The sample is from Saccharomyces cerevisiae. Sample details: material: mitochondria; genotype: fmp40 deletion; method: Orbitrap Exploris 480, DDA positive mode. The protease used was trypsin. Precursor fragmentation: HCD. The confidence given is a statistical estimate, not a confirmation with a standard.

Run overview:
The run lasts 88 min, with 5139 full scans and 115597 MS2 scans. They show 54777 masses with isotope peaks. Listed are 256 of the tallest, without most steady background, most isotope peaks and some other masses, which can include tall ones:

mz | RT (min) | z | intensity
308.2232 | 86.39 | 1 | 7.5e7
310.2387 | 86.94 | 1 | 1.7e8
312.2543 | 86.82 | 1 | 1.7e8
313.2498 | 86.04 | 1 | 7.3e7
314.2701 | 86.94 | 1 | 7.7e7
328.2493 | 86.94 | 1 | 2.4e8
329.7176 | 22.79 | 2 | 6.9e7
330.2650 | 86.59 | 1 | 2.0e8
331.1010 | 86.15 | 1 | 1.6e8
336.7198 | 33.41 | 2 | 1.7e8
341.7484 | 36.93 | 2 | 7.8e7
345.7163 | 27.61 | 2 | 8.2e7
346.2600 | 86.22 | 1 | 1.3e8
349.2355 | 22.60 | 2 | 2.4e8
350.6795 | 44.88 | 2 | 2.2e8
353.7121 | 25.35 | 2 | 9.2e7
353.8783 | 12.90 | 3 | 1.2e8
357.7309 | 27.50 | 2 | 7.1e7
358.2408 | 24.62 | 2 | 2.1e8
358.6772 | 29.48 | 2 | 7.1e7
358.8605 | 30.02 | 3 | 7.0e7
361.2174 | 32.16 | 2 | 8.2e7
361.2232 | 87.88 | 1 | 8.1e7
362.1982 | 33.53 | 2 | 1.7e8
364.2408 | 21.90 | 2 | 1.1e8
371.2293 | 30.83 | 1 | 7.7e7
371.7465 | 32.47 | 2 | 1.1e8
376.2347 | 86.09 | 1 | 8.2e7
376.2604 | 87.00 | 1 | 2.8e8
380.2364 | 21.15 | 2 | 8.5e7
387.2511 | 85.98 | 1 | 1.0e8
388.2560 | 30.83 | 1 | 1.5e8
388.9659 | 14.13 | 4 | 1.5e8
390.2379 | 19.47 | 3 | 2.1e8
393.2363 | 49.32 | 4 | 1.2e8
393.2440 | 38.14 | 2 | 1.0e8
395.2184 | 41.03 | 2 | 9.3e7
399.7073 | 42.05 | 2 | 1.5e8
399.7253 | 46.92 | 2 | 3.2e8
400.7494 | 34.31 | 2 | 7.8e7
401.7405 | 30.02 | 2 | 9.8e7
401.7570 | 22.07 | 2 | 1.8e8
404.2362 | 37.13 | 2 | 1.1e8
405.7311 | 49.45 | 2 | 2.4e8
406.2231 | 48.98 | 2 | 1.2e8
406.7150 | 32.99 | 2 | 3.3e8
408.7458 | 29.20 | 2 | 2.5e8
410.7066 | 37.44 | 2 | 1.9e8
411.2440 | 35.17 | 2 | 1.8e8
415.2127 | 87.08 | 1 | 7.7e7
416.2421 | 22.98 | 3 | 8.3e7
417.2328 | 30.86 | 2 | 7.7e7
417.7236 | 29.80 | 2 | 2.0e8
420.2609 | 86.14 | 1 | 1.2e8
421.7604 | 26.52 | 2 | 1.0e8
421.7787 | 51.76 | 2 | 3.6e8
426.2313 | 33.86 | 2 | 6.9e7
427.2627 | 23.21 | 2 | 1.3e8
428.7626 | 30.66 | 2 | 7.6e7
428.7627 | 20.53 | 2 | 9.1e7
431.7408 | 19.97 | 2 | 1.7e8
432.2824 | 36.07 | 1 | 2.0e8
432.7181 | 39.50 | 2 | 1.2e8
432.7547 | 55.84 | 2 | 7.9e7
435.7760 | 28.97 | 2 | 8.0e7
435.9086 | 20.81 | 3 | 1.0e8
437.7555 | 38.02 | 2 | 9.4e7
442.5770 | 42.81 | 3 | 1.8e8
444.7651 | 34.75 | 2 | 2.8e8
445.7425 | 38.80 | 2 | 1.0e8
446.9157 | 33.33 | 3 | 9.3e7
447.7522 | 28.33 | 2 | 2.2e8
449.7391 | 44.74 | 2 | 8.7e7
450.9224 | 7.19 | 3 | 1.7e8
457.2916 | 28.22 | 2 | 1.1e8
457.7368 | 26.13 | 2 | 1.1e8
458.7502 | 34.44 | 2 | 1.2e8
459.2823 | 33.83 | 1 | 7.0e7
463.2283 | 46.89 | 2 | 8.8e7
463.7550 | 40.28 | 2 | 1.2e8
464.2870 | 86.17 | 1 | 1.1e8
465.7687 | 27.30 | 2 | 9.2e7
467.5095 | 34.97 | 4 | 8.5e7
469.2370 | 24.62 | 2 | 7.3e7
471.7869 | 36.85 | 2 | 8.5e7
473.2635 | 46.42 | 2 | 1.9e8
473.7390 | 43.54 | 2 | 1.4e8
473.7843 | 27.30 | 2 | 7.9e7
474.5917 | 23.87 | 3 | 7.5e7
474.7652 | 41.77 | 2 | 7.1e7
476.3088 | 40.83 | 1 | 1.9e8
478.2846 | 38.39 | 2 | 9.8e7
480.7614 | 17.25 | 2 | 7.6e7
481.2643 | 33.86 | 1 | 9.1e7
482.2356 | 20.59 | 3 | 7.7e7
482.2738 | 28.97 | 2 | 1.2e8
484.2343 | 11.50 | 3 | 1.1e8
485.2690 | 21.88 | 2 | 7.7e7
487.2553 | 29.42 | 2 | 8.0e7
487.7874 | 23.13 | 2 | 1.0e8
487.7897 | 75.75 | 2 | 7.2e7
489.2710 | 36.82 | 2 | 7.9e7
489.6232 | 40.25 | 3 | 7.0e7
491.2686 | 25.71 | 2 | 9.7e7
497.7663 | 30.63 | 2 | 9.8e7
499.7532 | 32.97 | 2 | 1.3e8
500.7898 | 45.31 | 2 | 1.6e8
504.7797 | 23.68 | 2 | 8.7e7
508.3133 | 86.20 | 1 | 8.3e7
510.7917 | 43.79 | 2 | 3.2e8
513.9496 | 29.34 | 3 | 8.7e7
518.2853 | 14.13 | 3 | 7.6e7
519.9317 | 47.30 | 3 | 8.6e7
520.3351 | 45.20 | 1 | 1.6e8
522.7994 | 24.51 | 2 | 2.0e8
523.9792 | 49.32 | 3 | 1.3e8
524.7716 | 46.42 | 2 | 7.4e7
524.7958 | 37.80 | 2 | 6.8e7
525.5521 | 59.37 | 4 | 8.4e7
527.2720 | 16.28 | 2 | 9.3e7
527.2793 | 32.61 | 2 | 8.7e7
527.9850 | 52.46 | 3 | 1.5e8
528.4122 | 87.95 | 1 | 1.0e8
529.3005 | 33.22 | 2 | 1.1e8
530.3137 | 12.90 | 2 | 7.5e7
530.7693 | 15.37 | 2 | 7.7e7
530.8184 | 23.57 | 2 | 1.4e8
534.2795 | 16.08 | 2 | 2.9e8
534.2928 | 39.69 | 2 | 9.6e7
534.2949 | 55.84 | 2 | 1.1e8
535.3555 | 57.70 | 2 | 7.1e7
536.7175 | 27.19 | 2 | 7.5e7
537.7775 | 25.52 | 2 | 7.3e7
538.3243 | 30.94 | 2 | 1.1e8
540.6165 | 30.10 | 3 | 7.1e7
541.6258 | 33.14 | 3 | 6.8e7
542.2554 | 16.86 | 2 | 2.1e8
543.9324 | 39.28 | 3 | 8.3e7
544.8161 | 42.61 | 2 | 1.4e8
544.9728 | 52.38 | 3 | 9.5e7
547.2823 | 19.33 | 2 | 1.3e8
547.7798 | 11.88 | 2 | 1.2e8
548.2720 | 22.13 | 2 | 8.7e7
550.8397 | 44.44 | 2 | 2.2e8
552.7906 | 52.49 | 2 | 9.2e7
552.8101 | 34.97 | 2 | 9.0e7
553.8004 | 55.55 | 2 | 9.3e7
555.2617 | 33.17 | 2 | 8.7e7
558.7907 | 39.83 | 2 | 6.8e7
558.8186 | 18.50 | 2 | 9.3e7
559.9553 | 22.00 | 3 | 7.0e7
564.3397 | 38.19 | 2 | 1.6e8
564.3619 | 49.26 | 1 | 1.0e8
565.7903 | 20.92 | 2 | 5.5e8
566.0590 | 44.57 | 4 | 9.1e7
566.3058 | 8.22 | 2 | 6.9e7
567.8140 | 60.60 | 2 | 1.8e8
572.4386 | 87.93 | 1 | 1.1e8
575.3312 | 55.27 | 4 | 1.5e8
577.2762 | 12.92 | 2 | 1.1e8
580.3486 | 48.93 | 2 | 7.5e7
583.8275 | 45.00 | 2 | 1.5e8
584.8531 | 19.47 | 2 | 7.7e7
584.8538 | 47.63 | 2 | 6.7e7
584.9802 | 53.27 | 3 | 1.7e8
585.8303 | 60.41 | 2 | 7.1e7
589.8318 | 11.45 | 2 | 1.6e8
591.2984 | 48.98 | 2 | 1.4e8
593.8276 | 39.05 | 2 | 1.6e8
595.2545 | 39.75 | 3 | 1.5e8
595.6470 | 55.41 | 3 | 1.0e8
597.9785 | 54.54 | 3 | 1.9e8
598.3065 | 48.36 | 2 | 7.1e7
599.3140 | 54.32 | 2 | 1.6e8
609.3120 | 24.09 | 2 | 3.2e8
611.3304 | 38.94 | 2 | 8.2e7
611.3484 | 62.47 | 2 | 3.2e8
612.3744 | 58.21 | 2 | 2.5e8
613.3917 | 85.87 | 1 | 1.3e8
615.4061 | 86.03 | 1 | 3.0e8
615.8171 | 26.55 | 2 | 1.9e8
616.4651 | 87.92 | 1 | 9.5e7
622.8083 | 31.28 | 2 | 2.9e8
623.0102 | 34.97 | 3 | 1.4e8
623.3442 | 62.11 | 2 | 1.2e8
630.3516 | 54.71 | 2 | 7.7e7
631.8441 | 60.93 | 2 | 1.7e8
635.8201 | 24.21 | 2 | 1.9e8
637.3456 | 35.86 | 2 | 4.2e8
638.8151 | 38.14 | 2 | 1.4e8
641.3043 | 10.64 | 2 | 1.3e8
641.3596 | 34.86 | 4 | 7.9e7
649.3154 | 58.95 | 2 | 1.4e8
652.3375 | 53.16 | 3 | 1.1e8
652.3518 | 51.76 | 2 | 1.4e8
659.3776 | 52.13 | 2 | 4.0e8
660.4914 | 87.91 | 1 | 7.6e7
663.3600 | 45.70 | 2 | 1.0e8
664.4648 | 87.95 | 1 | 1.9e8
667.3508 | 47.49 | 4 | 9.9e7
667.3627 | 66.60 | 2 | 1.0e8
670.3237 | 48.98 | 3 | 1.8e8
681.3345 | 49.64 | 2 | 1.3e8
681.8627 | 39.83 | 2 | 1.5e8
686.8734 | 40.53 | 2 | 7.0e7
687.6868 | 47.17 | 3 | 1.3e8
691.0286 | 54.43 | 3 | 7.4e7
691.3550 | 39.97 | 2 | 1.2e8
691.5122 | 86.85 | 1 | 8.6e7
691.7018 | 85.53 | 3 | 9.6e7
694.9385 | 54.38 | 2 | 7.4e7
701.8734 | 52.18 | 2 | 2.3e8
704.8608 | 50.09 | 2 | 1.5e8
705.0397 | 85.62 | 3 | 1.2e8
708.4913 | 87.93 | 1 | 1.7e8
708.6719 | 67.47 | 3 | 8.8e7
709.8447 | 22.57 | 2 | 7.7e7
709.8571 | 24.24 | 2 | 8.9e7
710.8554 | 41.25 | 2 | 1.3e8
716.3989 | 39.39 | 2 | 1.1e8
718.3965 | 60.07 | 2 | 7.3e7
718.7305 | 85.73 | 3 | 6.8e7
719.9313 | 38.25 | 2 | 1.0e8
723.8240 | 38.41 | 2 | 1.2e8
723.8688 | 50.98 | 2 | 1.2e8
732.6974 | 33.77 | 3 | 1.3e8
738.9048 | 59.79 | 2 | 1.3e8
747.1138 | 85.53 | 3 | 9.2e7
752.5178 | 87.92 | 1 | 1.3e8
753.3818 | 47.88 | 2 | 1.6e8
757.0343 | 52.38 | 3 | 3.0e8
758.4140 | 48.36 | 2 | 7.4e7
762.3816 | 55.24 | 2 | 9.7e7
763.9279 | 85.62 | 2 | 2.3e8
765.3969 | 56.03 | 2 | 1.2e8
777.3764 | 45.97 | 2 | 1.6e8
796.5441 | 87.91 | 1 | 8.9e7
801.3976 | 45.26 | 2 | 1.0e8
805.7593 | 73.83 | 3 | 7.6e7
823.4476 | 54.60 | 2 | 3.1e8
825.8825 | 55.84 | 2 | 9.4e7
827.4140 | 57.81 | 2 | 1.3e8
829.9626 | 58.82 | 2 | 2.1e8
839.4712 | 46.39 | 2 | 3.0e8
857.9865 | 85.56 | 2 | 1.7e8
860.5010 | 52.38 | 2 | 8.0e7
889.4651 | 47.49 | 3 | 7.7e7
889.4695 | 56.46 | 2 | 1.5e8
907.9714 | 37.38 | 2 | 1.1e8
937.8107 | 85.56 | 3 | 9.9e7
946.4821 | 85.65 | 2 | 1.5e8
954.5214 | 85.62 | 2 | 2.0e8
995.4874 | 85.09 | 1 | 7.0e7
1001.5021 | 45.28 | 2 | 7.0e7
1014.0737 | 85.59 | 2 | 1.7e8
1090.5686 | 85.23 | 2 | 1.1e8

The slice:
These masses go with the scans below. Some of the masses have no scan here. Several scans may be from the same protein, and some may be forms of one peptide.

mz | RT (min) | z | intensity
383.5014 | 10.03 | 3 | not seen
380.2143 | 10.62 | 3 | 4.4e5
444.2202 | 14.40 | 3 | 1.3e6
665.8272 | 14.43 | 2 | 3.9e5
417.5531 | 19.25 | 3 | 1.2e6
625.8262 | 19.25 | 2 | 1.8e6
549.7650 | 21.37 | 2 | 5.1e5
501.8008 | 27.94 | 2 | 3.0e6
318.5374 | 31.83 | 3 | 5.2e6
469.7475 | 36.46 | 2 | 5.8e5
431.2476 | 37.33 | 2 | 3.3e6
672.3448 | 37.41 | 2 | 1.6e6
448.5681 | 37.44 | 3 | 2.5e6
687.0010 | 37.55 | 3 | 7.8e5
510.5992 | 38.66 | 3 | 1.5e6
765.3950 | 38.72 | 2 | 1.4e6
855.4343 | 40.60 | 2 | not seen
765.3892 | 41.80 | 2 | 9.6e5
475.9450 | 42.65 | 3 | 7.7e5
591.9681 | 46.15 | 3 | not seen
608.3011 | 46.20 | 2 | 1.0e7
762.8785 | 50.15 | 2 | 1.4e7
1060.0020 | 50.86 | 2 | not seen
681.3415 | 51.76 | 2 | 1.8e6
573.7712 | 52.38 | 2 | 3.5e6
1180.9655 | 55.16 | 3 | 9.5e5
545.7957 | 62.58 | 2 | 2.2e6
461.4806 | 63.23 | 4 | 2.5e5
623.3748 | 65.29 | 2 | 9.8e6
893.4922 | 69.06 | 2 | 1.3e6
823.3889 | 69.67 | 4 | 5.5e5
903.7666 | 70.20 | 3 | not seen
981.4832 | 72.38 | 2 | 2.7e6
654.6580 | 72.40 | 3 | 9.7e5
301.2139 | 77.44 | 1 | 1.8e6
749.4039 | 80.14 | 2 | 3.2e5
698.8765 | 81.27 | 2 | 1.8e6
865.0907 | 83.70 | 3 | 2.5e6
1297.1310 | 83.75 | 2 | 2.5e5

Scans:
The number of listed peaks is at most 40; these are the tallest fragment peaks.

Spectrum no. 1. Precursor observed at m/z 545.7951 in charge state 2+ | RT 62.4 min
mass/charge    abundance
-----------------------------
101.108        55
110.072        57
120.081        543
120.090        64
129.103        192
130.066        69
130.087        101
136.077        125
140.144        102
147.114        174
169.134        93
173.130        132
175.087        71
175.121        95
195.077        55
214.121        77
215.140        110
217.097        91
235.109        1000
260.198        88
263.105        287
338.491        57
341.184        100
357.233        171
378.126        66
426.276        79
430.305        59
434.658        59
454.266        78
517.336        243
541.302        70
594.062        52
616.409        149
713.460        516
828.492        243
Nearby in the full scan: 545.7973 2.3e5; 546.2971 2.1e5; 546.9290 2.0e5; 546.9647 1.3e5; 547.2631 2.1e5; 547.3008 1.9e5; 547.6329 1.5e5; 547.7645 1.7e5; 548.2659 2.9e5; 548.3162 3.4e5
Assignment: DFDPVSGILK
Probability: 99%
Next best: none in contention
Annotated peaks:
* 147.11 = y1
* 260.20 = y2
* 430.31 = y4
* 517.34 = y5
* 616.41 = y6
* 713.46 = y7
* 357.23 = y7^2+
* 828.49 = y8
* 263.11 = b2
* 378.13 = b3
* 129.10 = y1-18
* 130.09 = y1-17
* 235.11 = a2
* 341.18 = int(PVSG)
* 454.27 = int(PVSGI)
* 101.11 = imm. K
* 120.08 = imm. F

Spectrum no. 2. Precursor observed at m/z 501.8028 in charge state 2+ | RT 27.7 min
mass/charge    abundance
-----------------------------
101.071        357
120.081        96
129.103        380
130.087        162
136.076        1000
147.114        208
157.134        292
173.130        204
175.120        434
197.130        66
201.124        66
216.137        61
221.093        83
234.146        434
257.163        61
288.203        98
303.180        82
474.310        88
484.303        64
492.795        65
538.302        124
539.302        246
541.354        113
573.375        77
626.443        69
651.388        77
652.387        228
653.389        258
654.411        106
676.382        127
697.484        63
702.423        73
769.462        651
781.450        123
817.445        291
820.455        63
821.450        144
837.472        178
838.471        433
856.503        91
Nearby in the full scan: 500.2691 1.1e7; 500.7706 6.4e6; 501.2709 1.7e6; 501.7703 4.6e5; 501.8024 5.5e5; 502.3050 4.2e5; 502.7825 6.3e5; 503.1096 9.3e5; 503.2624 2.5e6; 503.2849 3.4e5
Assignment: RGLLTLDSK
Probability: 98%
Next best: none in contention
Annotated peaks:
* 147.11 = y1
* 234.15 = y2
* 676.38 = y6
* 541.35 = b5
* 769.46 = b7
* 856.50 = b8
* 129.10 = y1-18
* 130.09 = y1-17
* 216.14 = y2-18
* 838.47 = b8-18
* 492.80 = p-18^2+

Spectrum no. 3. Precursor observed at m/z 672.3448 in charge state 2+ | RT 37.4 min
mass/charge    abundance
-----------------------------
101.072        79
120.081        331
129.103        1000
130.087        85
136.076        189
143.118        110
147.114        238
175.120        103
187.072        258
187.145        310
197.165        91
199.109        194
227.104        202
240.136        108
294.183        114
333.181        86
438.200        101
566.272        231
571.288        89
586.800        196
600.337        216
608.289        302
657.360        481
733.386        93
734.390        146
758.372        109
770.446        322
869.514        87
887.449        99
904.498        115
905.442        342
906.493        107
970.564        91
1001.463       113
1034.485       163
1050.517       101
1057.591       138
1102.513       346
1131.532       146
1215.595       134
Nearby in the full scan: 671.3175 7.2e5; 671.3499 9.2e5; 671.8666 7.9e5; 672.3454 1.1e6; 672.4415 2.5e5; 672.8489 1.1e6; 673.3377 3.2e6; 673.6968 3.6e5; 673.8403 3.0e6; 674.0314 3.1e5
Assignment: KLTSDDLNYFK
Probability: 90%
Next best: none in contention
Annotated peaks:
* 147.11 = y1
* 294.18 = y2
* 571.29 = y4
* 1001.46 = y8
* 1102.51 = y9
* 1215.60 = y10
* 887.45 = b8
* 1050.52 = b9
* 129.10 = y1-18
* 130.09 = y1-17
* 120.08 = imm. F
* 136.08 = imm. Y
Probably co-isolated: EGVSTVIGPGIEGK, 2+, precursor 671.87. Ions: b2 187.07, y3 333.18, y6 600.34, y7 657.36, y8 770.45, y9 869.51, y10 970.56, y11 1057.59

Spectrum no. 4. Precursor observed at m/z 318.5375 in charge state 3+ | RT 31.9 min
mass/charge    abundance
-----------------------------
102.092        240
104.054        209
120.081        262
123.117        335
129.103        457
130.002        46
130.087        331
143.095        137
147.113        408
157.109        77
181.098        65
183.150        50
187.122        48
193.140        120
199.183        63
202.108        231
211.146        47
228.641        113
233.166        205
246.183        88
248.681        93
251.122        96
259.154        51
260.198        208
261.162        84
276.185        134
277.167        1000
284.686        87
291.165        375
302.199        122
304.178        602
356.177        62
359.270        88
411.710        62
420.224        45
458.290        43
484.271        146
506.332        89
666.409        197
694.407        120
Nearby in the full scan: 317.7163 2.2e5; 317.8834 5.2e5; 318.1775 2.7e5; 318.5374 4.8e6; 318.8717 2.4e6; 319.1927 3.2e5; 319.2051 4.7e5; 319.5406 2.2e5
Assignment: RFPT[Dehydrated]PILK
Probability: 85%
Next best: something unlisted 15%
Annotated peaks:
* 147.11 = y1
* 260.20 = y2
* 304.18 = b2
* 484.27 = b4
* 291.17 = b5^2+
* 694.41 = b6
* 129.10 = y1-18
* 130.09 = y1-17
* 276.19 = a2
* 666.41 = a6
* 120.08 = imm. F

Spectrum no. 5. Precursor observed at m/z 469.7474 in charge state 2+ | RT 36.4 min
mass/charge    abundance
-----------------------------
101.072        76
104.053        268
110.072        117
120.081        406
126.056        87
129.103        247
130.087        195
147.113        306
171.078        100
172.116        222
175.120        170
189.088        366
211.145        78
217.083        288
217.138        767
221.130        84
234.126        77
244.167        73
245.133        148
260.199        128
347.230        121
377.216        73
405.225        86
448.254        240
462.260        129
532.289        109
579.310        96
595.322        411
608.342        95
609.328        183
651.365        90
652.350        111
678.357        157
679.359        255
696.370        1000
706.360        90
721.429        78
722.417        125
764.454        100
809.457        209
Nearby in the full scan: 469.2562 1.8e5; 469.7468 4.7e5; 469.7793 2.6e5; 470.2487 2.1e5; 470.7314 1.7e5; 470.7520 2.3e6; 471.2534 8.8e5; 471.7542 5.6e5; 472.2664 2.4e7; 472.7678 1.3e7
Assignment: [Acetyl]-SSFIDSIK
Probability: 98%
Next best: none in contention
Annotated peaks:
* 147.11 = y1
* 260.20 = y2
* 347.23 = y3
* 462.26 = y4
* 722.42 = y6
* 405.23 = y7^2+
* 217.08 = b2
* 129.10 = y1-18
* 130.09 = y1-17
* 189.09 = a2
* 120.08 = imm. F

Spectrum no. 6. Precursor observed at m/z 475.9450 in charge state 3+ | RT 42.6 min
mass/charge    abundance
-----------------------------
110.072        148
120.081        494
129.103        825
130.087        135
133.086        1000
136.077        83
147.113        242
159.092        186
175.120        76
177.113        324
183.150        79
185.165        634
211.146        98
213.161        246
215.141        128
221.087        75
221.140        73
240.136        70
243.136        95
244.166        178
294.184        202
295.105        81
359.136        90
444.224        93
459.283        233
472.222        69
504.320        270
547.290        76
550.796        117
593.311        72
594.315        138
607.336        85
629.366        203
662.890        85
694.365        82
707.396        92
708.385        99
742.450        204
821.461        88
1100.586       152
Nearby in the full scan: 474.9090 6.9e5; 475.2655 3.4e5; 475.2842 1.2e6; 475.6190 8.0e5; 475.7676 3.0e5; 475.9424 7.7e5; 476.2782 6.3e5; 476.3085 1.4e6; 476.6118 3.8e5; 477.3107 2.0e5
Assignment: IVLN[Deamidated]GWIEQKPK
Probability: 95%
Next best: none in contention
Annotated peaks:
* 147.11 = y1
* 244.17 = y2
* 629.37 = y5
* 742.45 = y6
* 1100.59 = y9
* 550.80 = y9^2+
* 607.34 = y10^2+
* 213.16 = b2
* 129.10 = y1-18
* 130.09 = y1-17
* 185.17 = a2
* 359.14 = int(N[Deamidated]GW)
* 472.22 = int(LN[Deamidated]GW)
* 159.09 = imm. W

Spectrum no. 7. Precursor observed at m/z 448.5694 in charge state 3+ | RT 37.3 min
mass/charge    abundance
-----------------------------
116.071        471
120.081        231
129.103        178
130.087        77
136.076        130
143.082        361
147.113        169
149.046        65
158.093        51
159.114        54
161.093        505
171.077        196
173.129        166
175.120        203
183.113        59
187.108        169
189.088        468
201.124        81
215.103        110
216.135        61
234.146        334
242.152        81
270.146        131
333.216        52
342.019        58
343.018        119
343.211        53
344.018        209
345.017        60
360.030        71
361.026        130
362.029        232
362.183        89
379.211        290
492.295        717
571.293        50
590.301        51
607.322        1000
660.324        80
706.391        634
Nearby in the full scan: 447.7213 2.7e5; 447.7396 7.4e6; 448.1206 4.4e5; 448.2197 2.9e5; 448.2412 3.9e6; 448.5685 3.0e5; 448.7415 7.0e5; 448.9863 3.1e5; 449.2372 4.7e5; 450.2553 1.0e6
Assignment: KLTSDDLNYFK
Probability: 90%
Next best: none in contention
Annotated peaks:
* 147.11 = y1
* 571.29 = y4
* 660.32 = b6
* 129.10 = y1-18
* 130.09 = y1-17
* 120.08 = imm. F
* 136.08 = imm. Y

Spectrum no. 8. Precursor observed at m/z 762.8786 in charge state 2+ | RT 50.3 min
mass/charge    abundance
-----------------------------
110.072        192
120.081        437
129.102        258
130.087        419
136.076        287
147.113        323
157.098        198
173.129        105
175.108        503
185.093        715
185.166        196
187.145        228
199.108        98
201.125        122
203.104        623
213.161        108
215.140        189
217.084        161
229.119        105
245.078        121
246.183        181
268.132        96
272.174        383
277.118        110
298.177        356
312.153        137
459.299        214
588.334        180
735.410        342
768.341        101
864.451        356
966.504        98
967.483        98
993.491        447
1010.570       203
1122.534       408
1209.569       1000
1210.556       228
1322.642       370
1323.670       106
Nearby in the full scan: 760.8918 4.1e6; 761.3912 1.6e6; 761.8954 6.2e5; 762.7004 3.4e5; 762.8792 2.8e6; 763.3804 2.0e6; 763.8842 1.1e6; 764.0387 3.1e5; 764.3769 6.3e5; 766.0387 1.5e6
Assignment: TTLSEEEFENVVK
Probability: 99%
Next best: none in contention
Annotated peaks:
* 147.11 = y1
* 246.18 = y2
* 459.30 = y4
* 588.33 = y5
* 735.41 = y6
* 864.45 = y7
* 993.49 = y8
* 1122.53 = y9
* 1209.57 = y10
* 1322.64 = y11
* 203.10 = b2
* 129.10 = y1-18
* 130.09 = y1-17
* 185.09 = b2-18
* 298.18 = b3-18
* 175.11 = a2
* 173.13 = int(LS-28)
* 187.15 = int(TL-28)
* 201.13 = int(LS)
* 215.14 = int(TL)
* 217.08 = int(SE)
* 277.12 = int(EF)
* 120.08 = imm. F

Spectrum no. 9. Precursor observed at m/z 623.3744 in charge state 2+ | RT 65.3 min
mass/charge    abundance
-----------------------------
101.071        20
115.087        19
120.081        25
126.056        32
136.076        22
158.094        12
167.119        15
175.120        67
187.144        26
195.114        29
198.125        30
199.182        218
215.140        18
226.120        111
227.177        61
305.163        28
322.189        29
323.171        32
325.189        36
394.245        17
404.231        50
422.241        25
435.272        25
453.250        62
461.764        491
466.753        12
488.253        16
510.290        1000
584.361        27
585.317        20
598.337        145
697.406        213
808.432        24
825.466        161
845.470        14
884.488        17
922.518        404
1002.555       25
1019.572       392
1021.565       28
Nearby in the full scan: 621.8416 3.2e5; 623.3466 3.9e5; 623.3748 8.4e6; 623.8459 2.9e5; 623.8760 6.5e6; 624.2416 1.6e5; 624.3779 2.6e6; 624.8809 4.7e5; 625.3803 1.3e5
Assignment: IIPPQVYIFR
Probability: 99%
Next best: none in contention
Annotated peaks:
* 175.12 = y1
* 322.19 = y2
* 435.27 = y3
* 598.34 = y4
* 697.41 = y5
* 825.47 = y6
* 922.52 = y7
* 461.76 = y7^2+
* 1019.57 = y8
* 510.29 = y8^2+
* 227.18 = b2
* 158.09 = y1-17
* 305.16 = y2-17
* 808.43 = y6-17
* 453.25 = y7-17^2+
* 199.18 = a2
* 167.12 = int(PP-28)
* 195.11 = int(PP)
* 198.13 = int(PQ-28)
* 226.12 = int(PQ)
* 323.17 = int(PPQ)
* 325.19 = int(PQV)
* 422.24 = int(PPQV)
* 488.25 = int(PQVY)
* 101.07 = imm. Q
* 120.08 = imm. F
* 136.08 = imm. Y

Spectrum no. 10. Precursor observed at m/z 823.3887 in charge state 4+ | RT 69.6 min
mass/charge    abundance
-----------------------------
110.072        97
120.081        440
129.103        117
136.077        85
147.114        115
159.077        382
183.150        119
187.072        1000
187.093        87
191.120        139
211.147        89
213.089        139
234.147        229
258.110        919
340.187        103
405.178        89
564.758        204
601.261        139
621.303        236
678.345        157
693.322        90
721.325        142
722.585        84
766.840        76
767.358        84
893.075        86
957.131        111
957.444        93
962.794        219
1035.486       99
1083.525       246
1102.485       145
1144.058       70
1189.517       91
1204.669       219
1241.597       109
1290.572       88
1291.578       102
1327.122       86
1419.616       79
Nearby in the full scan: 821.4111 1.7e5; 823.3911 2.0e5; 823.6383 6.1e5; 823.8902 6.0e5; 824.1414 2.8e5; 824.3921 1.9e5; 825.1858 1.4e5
Assignment: DAAFPLEDEHPFYILIETSGSNKDHDDSK
Probability: 90%
Next best: none in contention
Annotated peaks:
* 147.11 = y1
* 234.15 = y2
* 601.26 = y5
* 1102.49 = y10
* 1189.52 = y11
* 1290.57 = y12
* 1419.62 = y13
* 1083.53 = y19^2+
* 962.79 = y25^3+
* 1035.49 = y27^3+
* 187.07 = b2
* 258.11 = b3
* 405.18 = b4
* 766.84 = b13^2+
* 129.10 = y1-18
* 159.08 = a2
* 183.15 = int(PL-28)
* 211.15 = int(PL)
* 340.19 = int(PLE)
* 721.33 = int(PLEDEH)
* 110.07 = imm. H
* 120.08 = imm. F
* 136.08 = imm. Y
* 1291.58 = y12 isotope

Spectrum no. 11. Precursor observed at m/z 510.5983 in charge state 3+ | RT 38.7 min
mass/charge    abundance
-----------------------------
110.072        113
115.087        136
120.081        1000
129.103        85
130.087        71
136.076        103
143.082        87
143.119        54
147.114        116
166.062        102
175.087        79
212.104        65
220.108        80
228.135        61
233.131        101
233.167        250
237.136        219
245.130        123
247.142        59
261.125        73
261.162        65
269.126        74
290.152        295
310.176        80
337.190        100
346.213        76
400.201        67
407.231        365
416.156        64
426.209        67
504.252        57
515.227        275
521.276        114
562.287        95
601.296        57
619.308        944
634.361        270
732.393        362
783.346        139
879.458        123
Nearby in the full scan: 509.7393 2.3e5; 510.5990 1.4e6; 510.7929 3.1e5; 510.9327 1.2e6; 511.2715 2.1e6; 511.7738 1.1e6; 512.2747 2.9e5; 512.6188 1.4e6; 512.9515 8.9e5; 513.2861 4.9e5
Assignment: VHYDPNGILNPYK
Probability: 99%
Next best: none in contention
Annotated peaks:
* 147.11 = y1
* 310.18 = y2
* 407.23 = y3
* 521.28 = y4
* 634.36 = y5
* 237.14 = b2
* 400.20 = b3
* 515.23 = b4
* 783.35 = b7
* 562.29 = b10^2+
* 129.10 = y1-18
* 130.09 = y1-17
* 504.25 = y4-17
* 269.13 = int(PNG)
* 416.16 = int(HYD)
* 110.07 = imm. H
* 136.08 = imm. Y

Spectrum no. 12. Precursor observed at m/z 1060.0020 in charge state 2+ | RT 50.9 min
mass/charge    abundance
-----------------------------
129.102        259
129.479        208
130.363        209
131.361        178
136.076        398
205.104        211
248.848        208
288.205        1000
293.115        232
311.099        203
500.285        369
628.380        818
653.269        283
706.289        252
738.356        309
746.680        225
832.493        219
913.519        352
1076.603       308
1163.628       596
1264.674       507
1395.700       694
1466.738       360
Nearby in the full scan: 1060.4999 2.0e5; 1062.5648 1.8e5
Assignment: MTYEQAMTSYGIDKPDLR
Probability: 90%
Next best: none in contention
Annotated peaks:
* 288.21 = y2
* 500.29 = y4
* 628.38 = y5
* 913.52 = y8
* 1163.63 = y10
* 1264.67 = y11
* 1395.70 = y12
* 1466.74 = y13
* 653.27 = b5
* 706.29 = b6-18
* 205.10 = a2
* 293.12 = int(YE)
* 136.08 = imm. Y

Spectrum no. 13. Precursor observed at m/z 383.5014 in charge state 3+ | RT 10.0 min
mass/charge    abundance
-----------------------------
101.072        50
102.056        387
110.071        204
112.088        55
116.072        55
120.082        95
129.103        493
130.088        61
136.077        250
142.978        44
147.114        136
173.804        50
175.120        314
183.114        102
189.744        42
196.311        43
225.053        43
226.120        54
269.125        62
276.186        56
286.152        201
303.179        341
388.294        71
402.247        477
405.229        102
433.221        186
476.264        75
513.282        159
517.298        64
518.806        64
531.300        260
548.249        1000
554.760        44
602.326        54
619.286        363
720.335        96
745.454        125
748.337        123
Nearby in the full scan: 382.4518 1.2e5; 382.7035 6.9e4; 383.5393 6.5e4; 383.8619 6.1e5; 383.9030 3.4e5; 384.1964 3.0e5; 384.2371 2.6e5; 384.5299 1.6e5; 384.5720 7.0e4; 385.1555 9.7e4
Assignment: unidentified

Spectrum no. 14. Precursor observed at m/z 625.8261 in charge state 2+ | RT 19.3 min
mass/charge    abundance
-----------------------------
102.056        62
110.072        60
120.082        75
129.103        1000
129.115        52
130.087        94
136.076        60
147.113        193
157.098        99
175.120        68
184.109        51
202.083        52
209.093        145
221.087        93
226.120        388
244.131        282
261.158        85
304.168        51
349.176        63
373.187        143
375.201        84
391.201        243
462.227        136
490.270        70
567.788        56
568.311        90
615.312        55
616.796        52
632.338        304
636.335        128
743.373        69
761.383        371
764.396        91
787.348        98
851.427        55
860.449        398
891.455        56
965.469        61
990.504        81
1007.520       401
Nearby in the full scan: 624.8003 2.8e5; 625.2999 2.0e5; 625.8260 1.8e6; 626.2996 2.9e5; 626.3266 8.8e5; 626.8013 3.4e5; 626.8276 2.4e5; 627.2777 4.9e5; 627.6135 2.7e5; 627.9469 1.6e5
Assignment: DKFVEGLSNNK
Probability: 99%
Next best: none in contention
Annotated peaks:
* 147.11 = y1
* 261.16 = y2
* 375.20 = y3
* 462.23 = y4
* 632.34 = y6
* 761.38 = y7
* 860.45 = y8
* 1007.52 = y9
* 568.31 = y10^2+
* 244.13 = b2
* 391.20 = b3
* 490.27 = b4
* 990.50 = b9
* 129.10 = y1-18
* 130.09 = y1-17
* 615.31 = y6-17
* 743.37 = y7-18
* 226.12 = b2-18
* 373.19 = b3-18
* 202.08 = int(SN)
* 102.06 = imm. E
* 120.08 = imm. F

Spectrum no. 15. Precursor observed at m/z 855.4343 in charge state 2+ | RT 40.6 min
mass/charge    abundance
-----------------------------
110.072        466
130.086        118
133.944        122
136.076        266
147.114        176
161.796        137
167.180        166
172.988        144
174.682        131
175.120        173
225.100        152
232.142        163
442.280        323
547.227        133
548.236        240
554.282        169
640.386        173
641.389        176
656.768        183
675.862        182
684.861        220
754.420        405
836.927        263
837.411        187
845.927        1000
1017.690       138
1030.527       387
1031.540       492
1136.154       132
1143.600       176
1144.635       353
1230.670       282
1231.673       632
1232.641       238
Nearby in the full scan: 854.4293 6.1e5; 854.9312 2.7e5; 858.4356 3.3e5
Assignment: EPNHSIFENPTPLGR picked at isotope +2
Probability: 99%
Next best: none in contention
Annotated peaks:
* 175.12 = y1
* 232.14 = y2
* 442.28 = y4
* 640.39 = y6
* 754.42 = y7
* 1030.53 = y9
* 1143.60 = y10
* 1230.67 = y11
* 547.23 = b5-18
* 845.93 = p-17^2+
* 225.10 = int(HS)
* 110.07 = imm. H
* 641.39 = y6 isotope
* 1231.67 = y11 isotope

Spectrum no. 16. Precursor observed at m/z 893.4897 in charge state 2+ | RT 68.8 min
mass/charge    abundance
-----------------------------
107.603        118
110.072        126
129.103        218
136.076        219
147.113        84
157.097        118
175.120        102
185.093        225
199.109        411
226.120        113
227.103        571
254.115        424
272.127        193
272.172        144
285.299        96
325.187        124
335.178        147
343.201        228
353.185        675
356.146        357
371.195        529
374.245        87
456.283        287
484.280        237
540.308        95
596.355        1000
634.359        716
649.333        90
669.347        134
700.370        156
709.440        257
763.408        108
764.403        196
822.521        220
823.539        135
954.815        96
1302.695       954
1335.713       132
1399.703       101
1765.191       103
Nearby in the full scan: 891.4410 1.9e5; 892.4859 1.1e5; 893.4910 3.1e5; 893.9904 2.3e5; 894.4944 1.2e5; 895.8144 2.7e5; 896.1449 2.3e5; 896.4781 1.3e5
Assignment: SPSVIPESILEPYNIK
Probability: 99%
Next best: none in contention
Annotated peaks:
* 147.11 = y1
* 374.25 = y3
* 634.36 = y5
* 763.41 = y6
* 1302.70 = y11
* 185.09 = b2
* 272.13 = b3
* 371.20 = b4
* 484.28 = b5
* 129.10 = y1-18
* 254.12 = b3-18
* 353.19 = b4-18
* 157.10 = a2
* 343.20 = a4
* 456.28 = a5
* 199.11 = int(PE-28)
* 227.10 = int(PE)
* 540.31 = int(PESIL)
* 669.35 = int(PESILE)
* 136.08 = imm. Y

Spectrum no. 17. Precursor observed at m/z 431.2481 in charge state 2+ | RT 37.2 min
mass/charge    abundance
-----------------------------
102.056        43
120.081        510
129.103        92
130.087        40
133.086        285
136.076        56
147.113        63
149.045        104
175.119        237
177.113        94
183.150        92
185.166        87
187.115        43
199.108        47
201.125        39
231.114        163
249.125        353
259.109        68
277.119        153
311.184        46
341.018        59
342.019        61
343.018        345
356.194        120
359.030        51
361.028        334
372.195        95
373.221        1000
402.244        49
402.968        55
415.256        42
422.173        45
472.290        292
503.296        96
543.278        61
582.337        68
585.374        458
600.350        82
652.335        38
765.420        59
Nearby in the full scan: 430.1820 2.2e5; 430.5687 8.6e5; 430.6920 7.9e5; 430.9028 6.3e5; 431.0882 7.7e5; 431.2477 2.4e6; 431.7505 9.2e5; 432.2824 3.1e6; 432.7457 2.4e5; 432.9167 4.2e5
Assignment: EFLVPTR
Probability: 99%
Next best: none in contention
Annotated peaks:
* 175.12 = y1
* 373.22 = y3
* 472.29 = y4
* 585.37 = y5
* 277.12 = b2
* 356.19 = y3-17
* 259.11 = b2-18
* 372.20 = b3-18
* 102.06 = a1
* 249.13 = a2
* 199.11 = int(PT)
* 120.08 = imm. F

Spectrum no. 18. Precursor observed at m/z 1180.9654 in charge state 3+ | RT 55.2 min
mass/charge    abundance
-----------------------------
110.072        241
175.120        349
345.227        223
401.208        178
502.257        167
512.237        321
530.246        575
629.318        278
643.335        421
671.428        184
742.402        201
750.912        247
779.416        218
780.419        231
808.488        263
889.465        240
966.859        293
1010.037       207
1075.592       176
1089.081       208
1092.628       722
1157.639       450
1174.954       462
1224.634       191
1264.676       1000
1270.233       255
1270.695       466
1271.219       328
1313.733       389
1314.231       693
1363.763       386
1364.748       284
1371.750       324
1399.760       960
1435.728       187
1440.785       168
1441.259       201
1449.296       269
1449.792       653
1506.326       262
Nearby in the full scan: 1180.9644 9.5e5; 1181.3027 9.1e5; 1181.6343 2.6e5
Assignment: LSEAELVGDSPKPVVGAIGYGHVGDGNLHLNVAVR picked at isotope +1
Probability: 99%
Next best: none in contention
Annotated peaks:
* 175.12 = y1
* 345.23 = y3
* 671.43 = y6
* 808.49 = y7
* 1092.63 = y10
* 1264.68 = y12
* 1363.76 = y13
* 750.91 = y14^2+
* 779.42 = y15^2+
* 889.47 = y17^2+
* 1010.04 = y20^2+
* 1157.64 = y23^2+
* 1270.23 = y25^2+
* 1313.73 = y26^2+
* 1399.76 = y28^2+
* 1449.30 = y29^2+
* 401.21 = b4
* 530.25 = b5
* 643.34 = b6
* 742.40 = b7
* 1089.08 = b22^2+
* 1224.63 = b25^2+
* 1075.59 = y10-17
* 1440.79 = y29-17^2+
* 512.24 = b5-18
* 502.26 = a5
* 1174.95 = p-17^3+
* 110.07 = imm. H
* 1314.23 = y26^2+ isotope
* 1449.79 = y29^2+ isotope

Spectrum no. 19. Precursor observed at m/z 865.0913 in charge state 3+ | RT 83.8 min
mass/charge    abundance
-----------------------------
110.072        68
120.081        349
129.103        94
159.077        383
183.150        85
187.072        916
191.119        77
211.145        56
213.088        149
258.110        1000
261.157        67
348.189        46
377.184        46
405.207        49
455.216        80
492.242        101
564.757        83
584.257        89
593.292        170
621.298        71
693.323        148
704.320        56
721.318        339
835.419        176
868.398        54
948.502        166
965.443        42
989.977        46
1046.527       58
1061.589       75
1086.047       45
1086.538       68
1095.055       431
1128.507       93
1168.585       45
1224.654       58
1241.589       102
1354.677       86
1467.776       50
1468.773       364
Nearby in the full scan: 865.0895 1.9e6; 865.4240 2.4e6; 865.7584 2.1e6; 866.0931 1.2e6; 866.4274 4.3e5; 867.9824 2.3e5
Against scan 10, this peptide measures about 697.27 Da lighter. Shared peaks include scan 10's b2 and b3. Moved by the same mass: that scan's y10 to 405.21 (y4 here), y11 to 492.24 (y5 here), y12 to 593.29 (y6 here).
Assignment: DAAFPLEDEHPFYILIETSGSNK
Probability: 99%
Next best: none in contention
Annotated peaks:
* 261.16 = y2
* 348.19 = y3
* 405.21 = y4
* 492.24 = y5
* 593.29 = y6
* 835.42 = y8
* 948.50 = y9
* 1061.59 = y10
* 1224.65 = y11
* 1468.77 = y13
* 989.98 = y17^2+
* 1046.53 = y18^2+
* 1095.06 = y19^2+
* 1168.59 = y20^2+
* 187.07 = b2
* 258.11 = b3
* 129.10 = y1-18
* 704.32 = y7-18
* 1086.05 = y19-18^2+
* 1086.54 = y19-17^2+
* 159.08 = a2
* 183.15 = int(PL-28)
* 211.15 = int(PL)
* 455.22 = int(PLED)
* 584.26 = int(PLEDE)
* 721.32 = int(PLEDEH)
* 110.07 = imm. H
* 120.08 = imm. F

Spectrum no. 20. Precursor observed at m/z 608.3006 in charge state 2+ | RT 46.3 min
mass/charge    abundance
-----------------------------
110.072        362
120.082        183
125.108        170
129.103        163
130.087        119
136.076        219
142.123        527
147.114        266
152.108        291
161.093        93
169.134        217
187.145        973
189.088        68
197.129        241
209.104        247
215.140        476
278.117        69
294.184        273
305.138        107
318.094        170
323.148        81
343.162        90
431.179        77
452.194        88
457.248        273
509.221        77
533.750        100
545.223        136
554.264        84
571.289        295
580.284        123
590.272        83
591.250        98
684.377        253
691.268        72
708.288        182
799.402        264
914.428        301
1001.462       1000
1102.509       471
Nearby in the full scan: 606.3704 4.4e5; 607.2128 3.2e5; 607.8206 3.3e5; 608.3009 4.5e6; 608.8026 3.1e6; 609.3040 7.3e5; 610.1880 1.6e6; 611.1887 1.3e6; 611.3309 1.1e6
Against scan 3, the neutral mass is about 128.09 Da lighter. The peaks in common include scan 3's y1, y2, y4, y8 and y9.
Assignment: LTSDDLNYFK
Probability: 99%
Next best: none in contention
Annotated peaks:
* 147.11 = y1
* 294.18 = y2
* 457.25 = y3
* 571.29 = y4
* 684.38 = y5
* 799.40 = y6
* 914.43 = y7
* 1001.46 = y8
* 1102.51 = y9
* 215.14 = b2
* 129.10 = y1-18
* 130.09 = y1-17
* 554.26 = y4-17
* 197.13 = b2-18
* 187.15 = a2
* 161.09 = int(TS-28)
* 189.09 = int(TS)
* 278.12 = int(NY)
* 318.09 = int(SDD)
* 343.16 = int(DLN)
* 431.18 = int(SDDL)
* 120.08 = imm. F
* 136.08 = imm. Y

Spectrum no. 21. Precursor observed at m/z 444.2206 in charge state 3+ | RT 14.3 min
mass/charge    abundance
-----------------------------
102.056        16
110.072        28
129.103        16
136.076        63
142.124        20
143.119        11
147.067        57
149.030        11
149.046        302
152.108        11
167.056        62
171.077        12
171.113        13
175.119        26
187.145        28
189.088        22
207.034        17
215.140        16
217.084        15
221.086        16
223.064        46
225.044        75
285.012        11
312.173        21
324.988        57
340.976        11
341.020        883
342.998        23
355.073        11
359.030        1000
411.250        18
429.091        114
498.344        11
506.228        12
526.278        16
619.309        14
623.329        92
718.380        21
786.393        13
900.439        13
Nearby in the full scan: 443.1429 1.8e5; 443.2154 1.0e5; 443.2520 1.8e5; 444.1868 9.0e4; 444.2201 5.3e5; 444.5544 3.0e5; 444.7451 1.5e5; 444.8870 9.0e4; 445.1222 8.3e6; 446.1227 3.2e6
Assignment: LTSENYPDVHR
Probability: 90%
Next best: none in contention
Annotated peaks:
* 175.12 = y1
* 411.25 = y3
* 526.28 = y4
* 623.33 = y5
* 786.39 = y6
* 900.44 = y7
* 215.14 = b2
* 187.15 = a2
* 102.06 = imm. E
* 110.07 = imm. H
* 136.08 = imm. Y

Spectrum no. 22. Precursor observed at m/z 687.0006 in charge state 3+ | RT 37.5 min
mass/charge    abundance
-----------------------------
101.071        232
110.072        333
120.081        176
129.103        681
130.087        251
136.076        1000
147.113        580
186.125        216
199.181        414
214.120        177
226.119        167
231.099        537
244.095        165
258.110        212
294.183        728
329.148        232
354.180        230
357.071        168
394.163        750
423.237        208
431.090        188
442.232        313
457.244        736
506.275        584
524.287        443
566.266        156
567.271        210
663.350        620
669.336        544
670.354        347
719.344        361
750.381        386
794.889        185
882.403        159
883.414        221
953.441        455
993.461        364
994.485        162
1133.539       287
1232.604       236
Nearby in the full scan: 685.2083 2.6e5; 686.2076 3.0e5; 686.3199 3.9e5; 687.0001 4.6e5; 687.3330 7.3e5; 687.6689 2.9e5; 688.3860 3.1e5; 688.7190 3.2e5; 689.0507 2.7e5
Assignment: SDGKPSFYALDQSPQQYK
Probability: 90%
Next best: none in contention
Annotated peaks:
* 147.11 = y1
* 663.35 = y5
* 750.38 = y6
* 993.46 = y8
* 719.34 = b7
* 882.40 = b8
* 953.44 = b9
* 129.10 = y1-18
* 130.09 = y1-17
* 354.18 = int(PQQ)
* 566.27 = int(PSFYA)
* 101.07 = imm. Q
* 120.08 = imm. F
* 136.08 = imm. Y

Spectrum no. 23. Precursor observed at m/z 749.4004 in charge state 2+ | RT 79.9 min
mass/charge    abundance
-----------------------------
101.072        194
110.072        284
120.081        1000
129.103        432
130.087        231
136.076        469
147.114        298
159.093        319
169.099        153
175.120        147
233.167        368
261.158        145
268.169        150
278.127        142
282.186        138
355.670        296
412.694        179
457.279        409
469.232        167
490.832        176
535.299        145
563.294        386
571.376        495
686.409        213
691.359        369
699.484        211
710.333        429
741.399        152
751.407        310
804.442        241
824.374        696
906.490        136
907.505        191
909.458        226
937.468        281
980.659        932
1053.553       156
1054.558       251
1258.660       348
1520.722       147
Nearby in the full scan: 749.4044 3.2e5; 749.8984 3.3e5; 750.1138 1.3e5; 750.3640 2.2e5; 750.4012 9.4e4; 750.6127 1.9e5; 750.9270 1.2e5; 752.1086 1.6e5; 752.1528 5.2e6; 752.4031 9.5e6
Assignment: none found

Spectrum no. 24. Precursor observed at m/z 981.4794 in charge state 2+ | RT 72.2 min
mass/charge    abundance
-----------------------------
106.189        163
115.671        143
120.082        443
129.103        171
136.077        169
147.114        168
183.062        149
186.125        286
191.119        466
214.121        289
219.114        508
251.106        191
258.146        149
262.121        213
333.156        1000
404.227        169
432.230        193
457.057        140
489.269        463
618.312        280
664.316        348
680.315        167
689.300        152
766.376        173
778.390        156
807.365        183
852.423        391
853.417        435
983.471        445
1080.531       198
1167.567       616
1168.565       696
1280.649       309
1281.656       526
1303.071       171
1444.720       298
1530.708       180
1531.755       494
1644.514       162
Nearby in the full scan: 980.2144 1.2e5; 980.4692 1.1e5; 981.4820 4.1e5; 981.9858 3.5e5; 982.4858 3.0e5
Assignment: AFNVSYLSVESFEDVQK
Probability: 99%
Next best: none in contention
Annotated peaks:
* 147.11 = y1
* 489.27 = y4
* 618.31 = y5
* 852.42 = y7
* 1080.53 = y9
* 1167.57 = y10
* 1280.65 = y11
* 1530.71 = y13
* 219.11 = b2
* 333.16 = b3
* 432.23 = b4
* 129.10 = y1-18
* 258.15 = y2-17
* 664.32 = b6-18
* 778.39 = b7-17
* 191.12 = a2
* 186.13 = int(NV-28)
* 214.12 = int(NV)
* 251.11 = int(SY)
* 262.12 = int(FN)
* 120.08 = imm. F
* 136.08 = imm. Y
* 1168.57 = y10 isotope

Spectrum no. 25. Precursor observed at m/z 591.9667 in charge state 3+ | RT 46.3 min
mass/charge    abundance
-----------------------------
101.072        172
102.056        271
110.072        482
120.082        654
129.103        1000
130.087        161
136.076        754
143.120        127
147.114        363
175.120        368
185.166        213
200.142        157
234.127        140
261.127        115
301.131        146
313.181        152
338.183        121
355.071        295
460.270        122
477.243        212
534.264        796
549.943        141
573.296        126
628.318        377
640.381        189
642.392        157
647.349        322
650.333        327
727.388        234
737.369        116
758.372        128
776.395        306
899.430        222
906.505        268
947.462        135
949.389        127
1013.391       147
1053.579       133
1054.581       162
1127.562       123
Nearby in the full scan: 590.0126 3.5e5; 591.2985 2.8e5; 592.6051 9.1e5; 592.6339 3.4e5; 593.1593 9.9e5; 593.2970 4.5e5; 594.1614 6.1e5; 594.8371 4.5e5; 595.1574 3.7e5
Assignment: HYDLVVN[Deamidated]GVELGGGSTR
Probability: 90%
Next best: none in contention
Annotated peaks:
* 175.12 = y1
* 477.24 = y5
* 534.26 = y6
* 647.35 = y7
* 776.40 = y8
* 301.13 = b2
* 628.32 = b5
* 727.39 = b6
* 899.43 = b8
* 758.37 = y8-18
* 102.06 = imm. E
* 110.07 = imm. H
* 136.08 = imm. Y

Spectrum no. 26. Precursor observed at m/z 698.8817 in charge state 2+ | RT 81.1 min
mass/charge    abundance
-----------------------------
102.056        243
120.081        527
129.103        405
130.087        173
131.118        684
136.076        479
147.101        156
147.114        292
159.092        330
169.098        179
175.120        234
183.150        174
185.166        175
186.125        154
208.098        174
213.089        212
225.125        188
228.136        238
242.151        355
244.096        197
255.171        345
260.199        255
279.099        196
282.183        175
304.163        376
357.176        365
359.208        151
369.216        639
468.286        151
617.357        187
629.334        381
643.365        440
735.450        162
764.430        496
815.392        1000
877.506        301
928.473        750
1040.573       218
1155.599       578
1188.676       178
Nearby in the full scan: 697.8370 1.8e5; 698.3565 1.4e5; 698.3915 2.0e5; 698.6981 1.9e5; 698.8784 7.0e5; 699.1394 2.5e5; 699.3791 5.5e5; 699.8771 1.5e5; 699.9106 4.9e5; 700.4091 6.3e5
Assignment: LQDYIFEDILK
Probability: 90%
Next best: none in contention
Annotated peaks:
* 147.11 = y1
* 260.20 = y2
* 617.36 = y5
* 764.43 = y6
* 877.51 = y7
* 1040.57 = y8
* 1155.60 = y9
* 242.15 = b2
* 357.18 = b3
* 129.10 = y1-18
* 130.09 = y1-17
* 225.13 = b2-17
* 102.06 = imm. E
* 120.08 = imm. F
* 136.08 = imm. Y

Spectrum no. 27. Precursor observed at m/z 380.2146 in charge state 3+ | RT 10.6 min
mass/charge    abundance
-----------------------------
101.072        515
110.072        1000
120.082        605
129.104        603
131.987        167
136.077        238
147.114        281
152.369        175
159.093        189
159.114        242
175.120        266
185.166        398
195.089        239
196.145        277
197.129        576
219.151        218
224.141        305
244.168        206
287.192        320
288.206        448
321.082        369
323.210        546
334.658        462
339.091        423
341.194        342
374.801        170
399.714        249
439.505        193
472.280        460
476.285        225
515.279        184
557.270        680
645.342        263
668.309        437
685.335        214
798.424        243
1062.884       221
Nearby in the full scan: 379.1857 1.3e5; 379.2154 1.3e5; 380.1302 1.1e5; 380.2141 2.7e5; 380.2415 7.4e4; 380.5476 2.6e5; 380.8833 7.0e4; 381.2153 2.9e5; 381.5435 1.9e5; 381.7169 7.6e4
Assignment: QLVLQSEHGK
Probability: 99%
Next best: none in contention
Annotated peaks:
* 147.11 = y1
* 341.19 = y3
* 557.27 = y5
* 685.34 = y6
* 399.71 = y7^2+
* 798.42 = b7
* 129.10 = y1-18
* 668.31 = y6-17
* 334.66 = y6-17^2+
* 224.14 = b2-18
* 323.21 = b3-18
* 101.07 = a1
* 195.09 = int(HG)
* 110.07 = imm. H

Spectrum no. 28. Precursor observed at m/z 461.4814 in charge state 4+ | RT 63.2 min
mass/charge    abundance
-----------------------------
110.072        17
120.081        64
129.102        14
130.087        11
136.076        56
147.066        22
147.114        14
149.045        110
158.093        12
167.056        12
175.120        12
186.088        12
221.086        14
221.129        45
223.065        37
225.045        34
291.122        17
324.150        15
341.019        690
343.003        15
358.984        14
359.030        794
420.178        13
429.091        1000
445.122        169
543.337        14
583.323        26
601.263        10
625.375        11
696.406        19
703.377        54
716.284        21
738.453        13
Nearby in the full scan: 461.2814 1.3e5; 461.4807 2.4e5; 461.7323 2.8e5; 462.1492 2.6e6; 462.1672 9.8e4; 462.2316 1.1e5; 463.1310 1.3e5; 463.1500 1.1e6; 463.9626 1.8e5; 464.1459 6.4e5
Assignment: HWNYDVFNALGLEHK
Probability: 90%
Next best: none in contention
Annotated peaks:
* 147.11 = y1
* 583.32 = y5
* 696.41 = y6
* 703.38 = y12^2+
* 324.15 = b2
* 601.26 = b4
* 716.28 = b5
* 129.10 = y1-18
* 130.09 = y1-17
* 420.18 = b3-18
* 110.07 = imm. H
* 120.08 = imm. F
* 136.08 = imm. Y

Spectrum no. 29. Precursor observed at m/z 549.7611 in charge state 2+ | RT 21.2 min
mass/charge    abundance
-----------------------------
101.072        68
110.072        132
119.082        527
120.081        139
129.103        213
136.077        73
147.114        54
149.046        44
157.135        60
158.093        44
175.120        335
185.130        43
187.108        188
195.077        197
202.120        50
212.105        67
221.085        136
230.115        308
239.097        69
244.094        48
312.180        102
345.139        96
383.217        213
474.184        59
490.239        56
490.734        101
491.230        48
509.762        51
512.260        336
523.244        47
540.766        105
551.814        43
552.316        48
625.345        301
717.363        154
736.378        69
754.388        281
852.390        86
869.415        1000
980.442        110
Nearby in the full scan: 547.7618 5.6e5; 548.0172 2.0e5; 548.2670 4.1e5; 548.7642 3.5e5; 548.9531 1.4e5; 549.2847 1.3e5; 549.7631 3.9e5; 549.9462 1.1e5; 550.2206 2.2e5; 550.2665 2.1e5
Assignment: TQDEIEAHR
Probability: 90%
Next best: none in contention
Annotated peaks:
* 175.12 = y1
* 312.18 = y2
* 383.22 = y3
* 512.26 = y4
* 625.35 = y5
* 754.39 = y6
* 869.42 = y7
* 230.12 = b2
* 345.14 = b3
* 474.18 = b4
* 158.09 = y1-17
* 736.38 = y6-18
* 852.39 = y7-17
* 980.44 = y8-17
* 490.24 = y8-18^2+
* 212.11 = b2-18
* 202.12 = a2
* 244.09 = int(QD)
* 101.07 = imm. Q
* 110.07 = imm. H

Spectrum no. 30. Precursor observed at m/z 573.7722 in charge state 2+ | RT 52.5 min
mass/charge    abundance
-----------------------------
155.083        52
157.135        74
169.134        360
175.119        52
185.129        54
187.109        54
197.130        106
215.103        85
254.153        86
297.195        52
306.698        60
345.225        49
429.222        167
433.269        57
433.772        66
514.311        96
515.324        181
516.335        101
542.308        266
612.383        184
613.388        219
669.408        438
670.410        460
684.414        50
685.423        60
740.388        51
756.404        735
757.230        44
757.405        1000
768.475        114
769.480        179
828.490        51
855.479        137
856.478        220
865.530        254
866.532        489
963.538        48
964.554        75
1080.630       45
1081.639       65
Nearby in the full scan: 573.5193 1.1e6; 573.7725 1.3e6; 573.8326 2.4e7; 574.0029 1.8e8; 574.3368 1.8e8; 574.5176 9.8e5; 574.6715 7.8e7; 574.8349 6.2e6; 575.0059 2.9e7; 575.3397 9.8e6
Assignment: unassigned

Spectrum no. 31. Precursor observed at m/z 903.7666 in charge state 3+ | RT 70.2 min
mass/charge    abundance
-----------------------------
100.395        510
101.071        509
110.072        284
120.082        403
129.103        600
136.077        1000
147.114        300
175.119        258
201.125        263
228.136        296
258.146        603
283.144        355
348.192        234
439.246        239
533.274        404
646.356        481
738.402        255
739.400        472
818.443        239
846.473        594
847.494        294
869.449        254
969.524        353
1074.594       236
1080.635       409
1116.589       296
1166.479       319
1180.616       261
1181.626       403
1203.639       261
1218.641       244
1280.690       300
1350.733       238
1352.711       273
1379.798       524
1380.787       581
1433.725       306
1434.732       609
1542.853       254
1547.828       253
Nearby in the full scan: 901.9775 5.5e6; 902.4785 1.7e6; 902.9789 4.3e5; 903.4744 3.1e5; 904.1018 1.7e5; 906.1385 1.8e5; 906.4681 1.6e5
Assignment: LSNEDADEYEVQLEDITVLNASNK
Probability: 90%
Next best: none in contention
Annotated peaks:
* 147.11 = y1
* 348.19 = y3
* 533.27 = y5
* 646.36 = y6
* 846.47 = y8
* 1074.59 = y10
* 1203.64 = y11
* 201.13 = b2
* 129.10 = y1-18
* 101.07 = imm. Q
* 136.08 = imm. Y

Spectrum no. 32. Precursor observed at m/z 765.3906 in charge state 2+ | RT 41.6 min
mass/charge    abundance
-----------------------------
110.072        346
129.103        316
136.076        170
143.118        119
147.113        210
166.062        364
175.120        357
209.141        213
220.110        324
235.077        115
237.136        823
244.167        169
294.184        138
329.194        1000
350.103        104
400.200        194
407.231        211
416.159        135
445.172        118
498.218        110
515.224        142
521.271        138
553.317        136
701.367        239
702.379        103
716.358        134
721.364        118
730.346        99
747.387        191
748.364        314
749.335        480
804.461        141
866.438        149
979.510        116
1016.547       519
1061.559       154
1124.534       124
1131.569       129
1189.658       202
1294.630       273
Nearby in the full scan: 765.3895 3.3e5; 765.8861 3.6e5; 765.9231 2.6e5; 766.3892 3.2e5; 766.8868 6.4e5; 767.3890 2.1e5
Same neutral mass as scan 11, at another charge, but 3 min later. Shared peaks include that scan's b2, b3, b4, y1, y3 and y4.
Assignment: VHYDPNGILNPYK
Probability: 90%
Next best: none in contention
Annotated peaks:
* 147.11 = y1
* 407.23 = y3
* 521.27 = y4
* 804.46 = y7
* 237.14 = b2
* 400.20 = b3
* 515.22 = b4
* 129.10 = y1-18
* 209.14 = a2
* 416.16 = int(HYD)
* 110.07 = imm. H
* 136.08 = imm. Y

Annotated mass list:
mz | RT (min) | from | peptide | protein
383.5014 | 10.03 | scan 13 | unknown | -
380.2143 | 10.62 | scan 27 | QLVLQSEHGK | MSD1
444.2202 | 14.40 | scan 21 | LTSENYPDVHR | DLD2
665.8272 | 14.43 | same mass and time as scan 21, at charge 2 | LTSENYPDVHR | DLD2
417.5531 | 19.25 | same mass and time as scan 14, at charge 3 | DKFVEGLSNNK | RCF2
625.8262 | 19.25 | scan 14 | DKFVEGLSNNK | RCF2
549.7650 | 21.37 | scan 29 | TQDEIEAHR | RCF2
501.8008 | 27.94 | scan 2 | RGLLTLDSK | MSD1
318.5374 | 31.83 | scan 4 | RFPT[Dehydrated]PILK | ATP18
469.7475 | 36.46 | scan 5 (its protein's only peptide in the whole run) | [Acetyl]-SSFIDSIK | YOR331C (rests on one peptide)
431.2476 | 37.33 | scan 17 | EFLVPTR | MSD1
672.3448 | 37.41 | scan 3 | KLTSDDLNYFK | DLD2
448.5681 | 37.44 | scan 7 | KLTSDDLNYFK | DLD2
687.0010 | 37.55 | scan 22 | SDGKPSFYALDQSPQQYK | MSD1
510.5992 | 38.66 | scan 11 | VHYDPNGILNPYK | DLD2
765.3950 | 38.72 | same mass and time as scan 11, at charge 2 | VHYDPNGILNPYK | DLD2
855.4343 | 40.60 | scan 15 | EPNHSIFENPTPLGR picked at isotope +2 | MSD1
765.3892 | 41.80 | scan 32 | VHYDPNGILNPYK | DLD2
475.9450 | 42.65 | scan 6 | IVLN[Deamidated]GWIEQKPK | MSD1
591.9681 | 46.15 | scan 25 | HYDLVVN[Deamidated]GVELGGGSTR | MSD1
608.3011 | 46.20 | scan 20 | LTSDDLNYFK | DLD2
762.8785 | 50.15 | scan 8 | TTLSEEEFENVVK | AIM36
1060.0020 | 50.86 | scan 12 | MTYEQAMTSYGIDKPDLR | MSD1
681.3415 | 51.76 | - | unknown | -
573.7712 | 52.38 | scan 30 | unknown | -
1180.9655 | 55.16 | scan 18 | LSEAELVGDSPKPVVGAIGYGHVGDGNLHLNVAVR picked at isotope +1 | DLD2
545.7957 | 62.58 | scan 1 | DFDPVSGILK | DLD2
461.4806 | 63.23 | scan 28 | HWNYDVFNALGLEHK | MHR1
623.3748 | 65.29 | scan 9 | IIPPQVYIFR | MHR1
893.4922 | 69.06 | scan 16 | SPSVIPESILEPYNIK | MSD1
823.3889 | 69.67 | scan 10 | DAAFPLEDEHPFYILIETSGSNKDHDDSK | DLD2
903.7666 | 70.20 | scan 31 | LSNEDADEYEVQLEDITVLNASNK | MSD1
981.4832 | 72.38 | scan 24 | AFNVSYLSVESFEDVQK | DLD2
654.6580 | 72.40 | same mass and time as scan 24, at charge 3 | AFNVSYLSVESFEDVQK | DLD2
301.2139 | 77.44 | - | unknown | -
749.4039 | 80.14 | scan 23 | unknown | -
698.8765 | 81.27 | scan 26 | LQDYIFEDILK | MSD1
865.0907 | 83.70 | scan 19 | DAAFPLEDEHPFYILIETSGSNK | DLD2
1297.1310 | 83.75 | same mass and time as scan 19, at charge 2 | DAAFPLEDEHPFYILIETSGSNK | DLD2

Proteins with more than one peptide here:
- Scans 1, 3, 7, 10, 11, 18, 19, 20, 21, 24 and 32: 9 peptides of D-2-hydroxyglutarate--pyruvate transhydrogenase DLD2 (DLD2, P46681). These scans cover residues 44-54, 60-70, 160-169, 280-296, 329-357, 426-460 and 516-528 of its 530 residues.
- Scans 2, 6, 12, 15, 16, 17, 22, 25, 26, 27 and 31: 11 peptides of Aspartate--tRNA ligase, mitochondrial (MSD1, P15179). These scans cover residues 50-61, 110-133, 202-208, 212-229, 294-302, 320-337, 444-458, 461-470, 544-560, 566-576 and 637-652 of its 658 residues.
- Scans 9 and 28: 2 peptides of Large ribosomal subunit protein mL67 (MHR1, Q06630). These scans cover residues 21-30 and 177-191 of its 226 residues.
- Scans 14 and 29: 2 peptides of Respiratory supercomplex factor 2, mitochondrial (RCF2, P53721). These scans cover residues 5-13 and 106-116 of its 224 residues.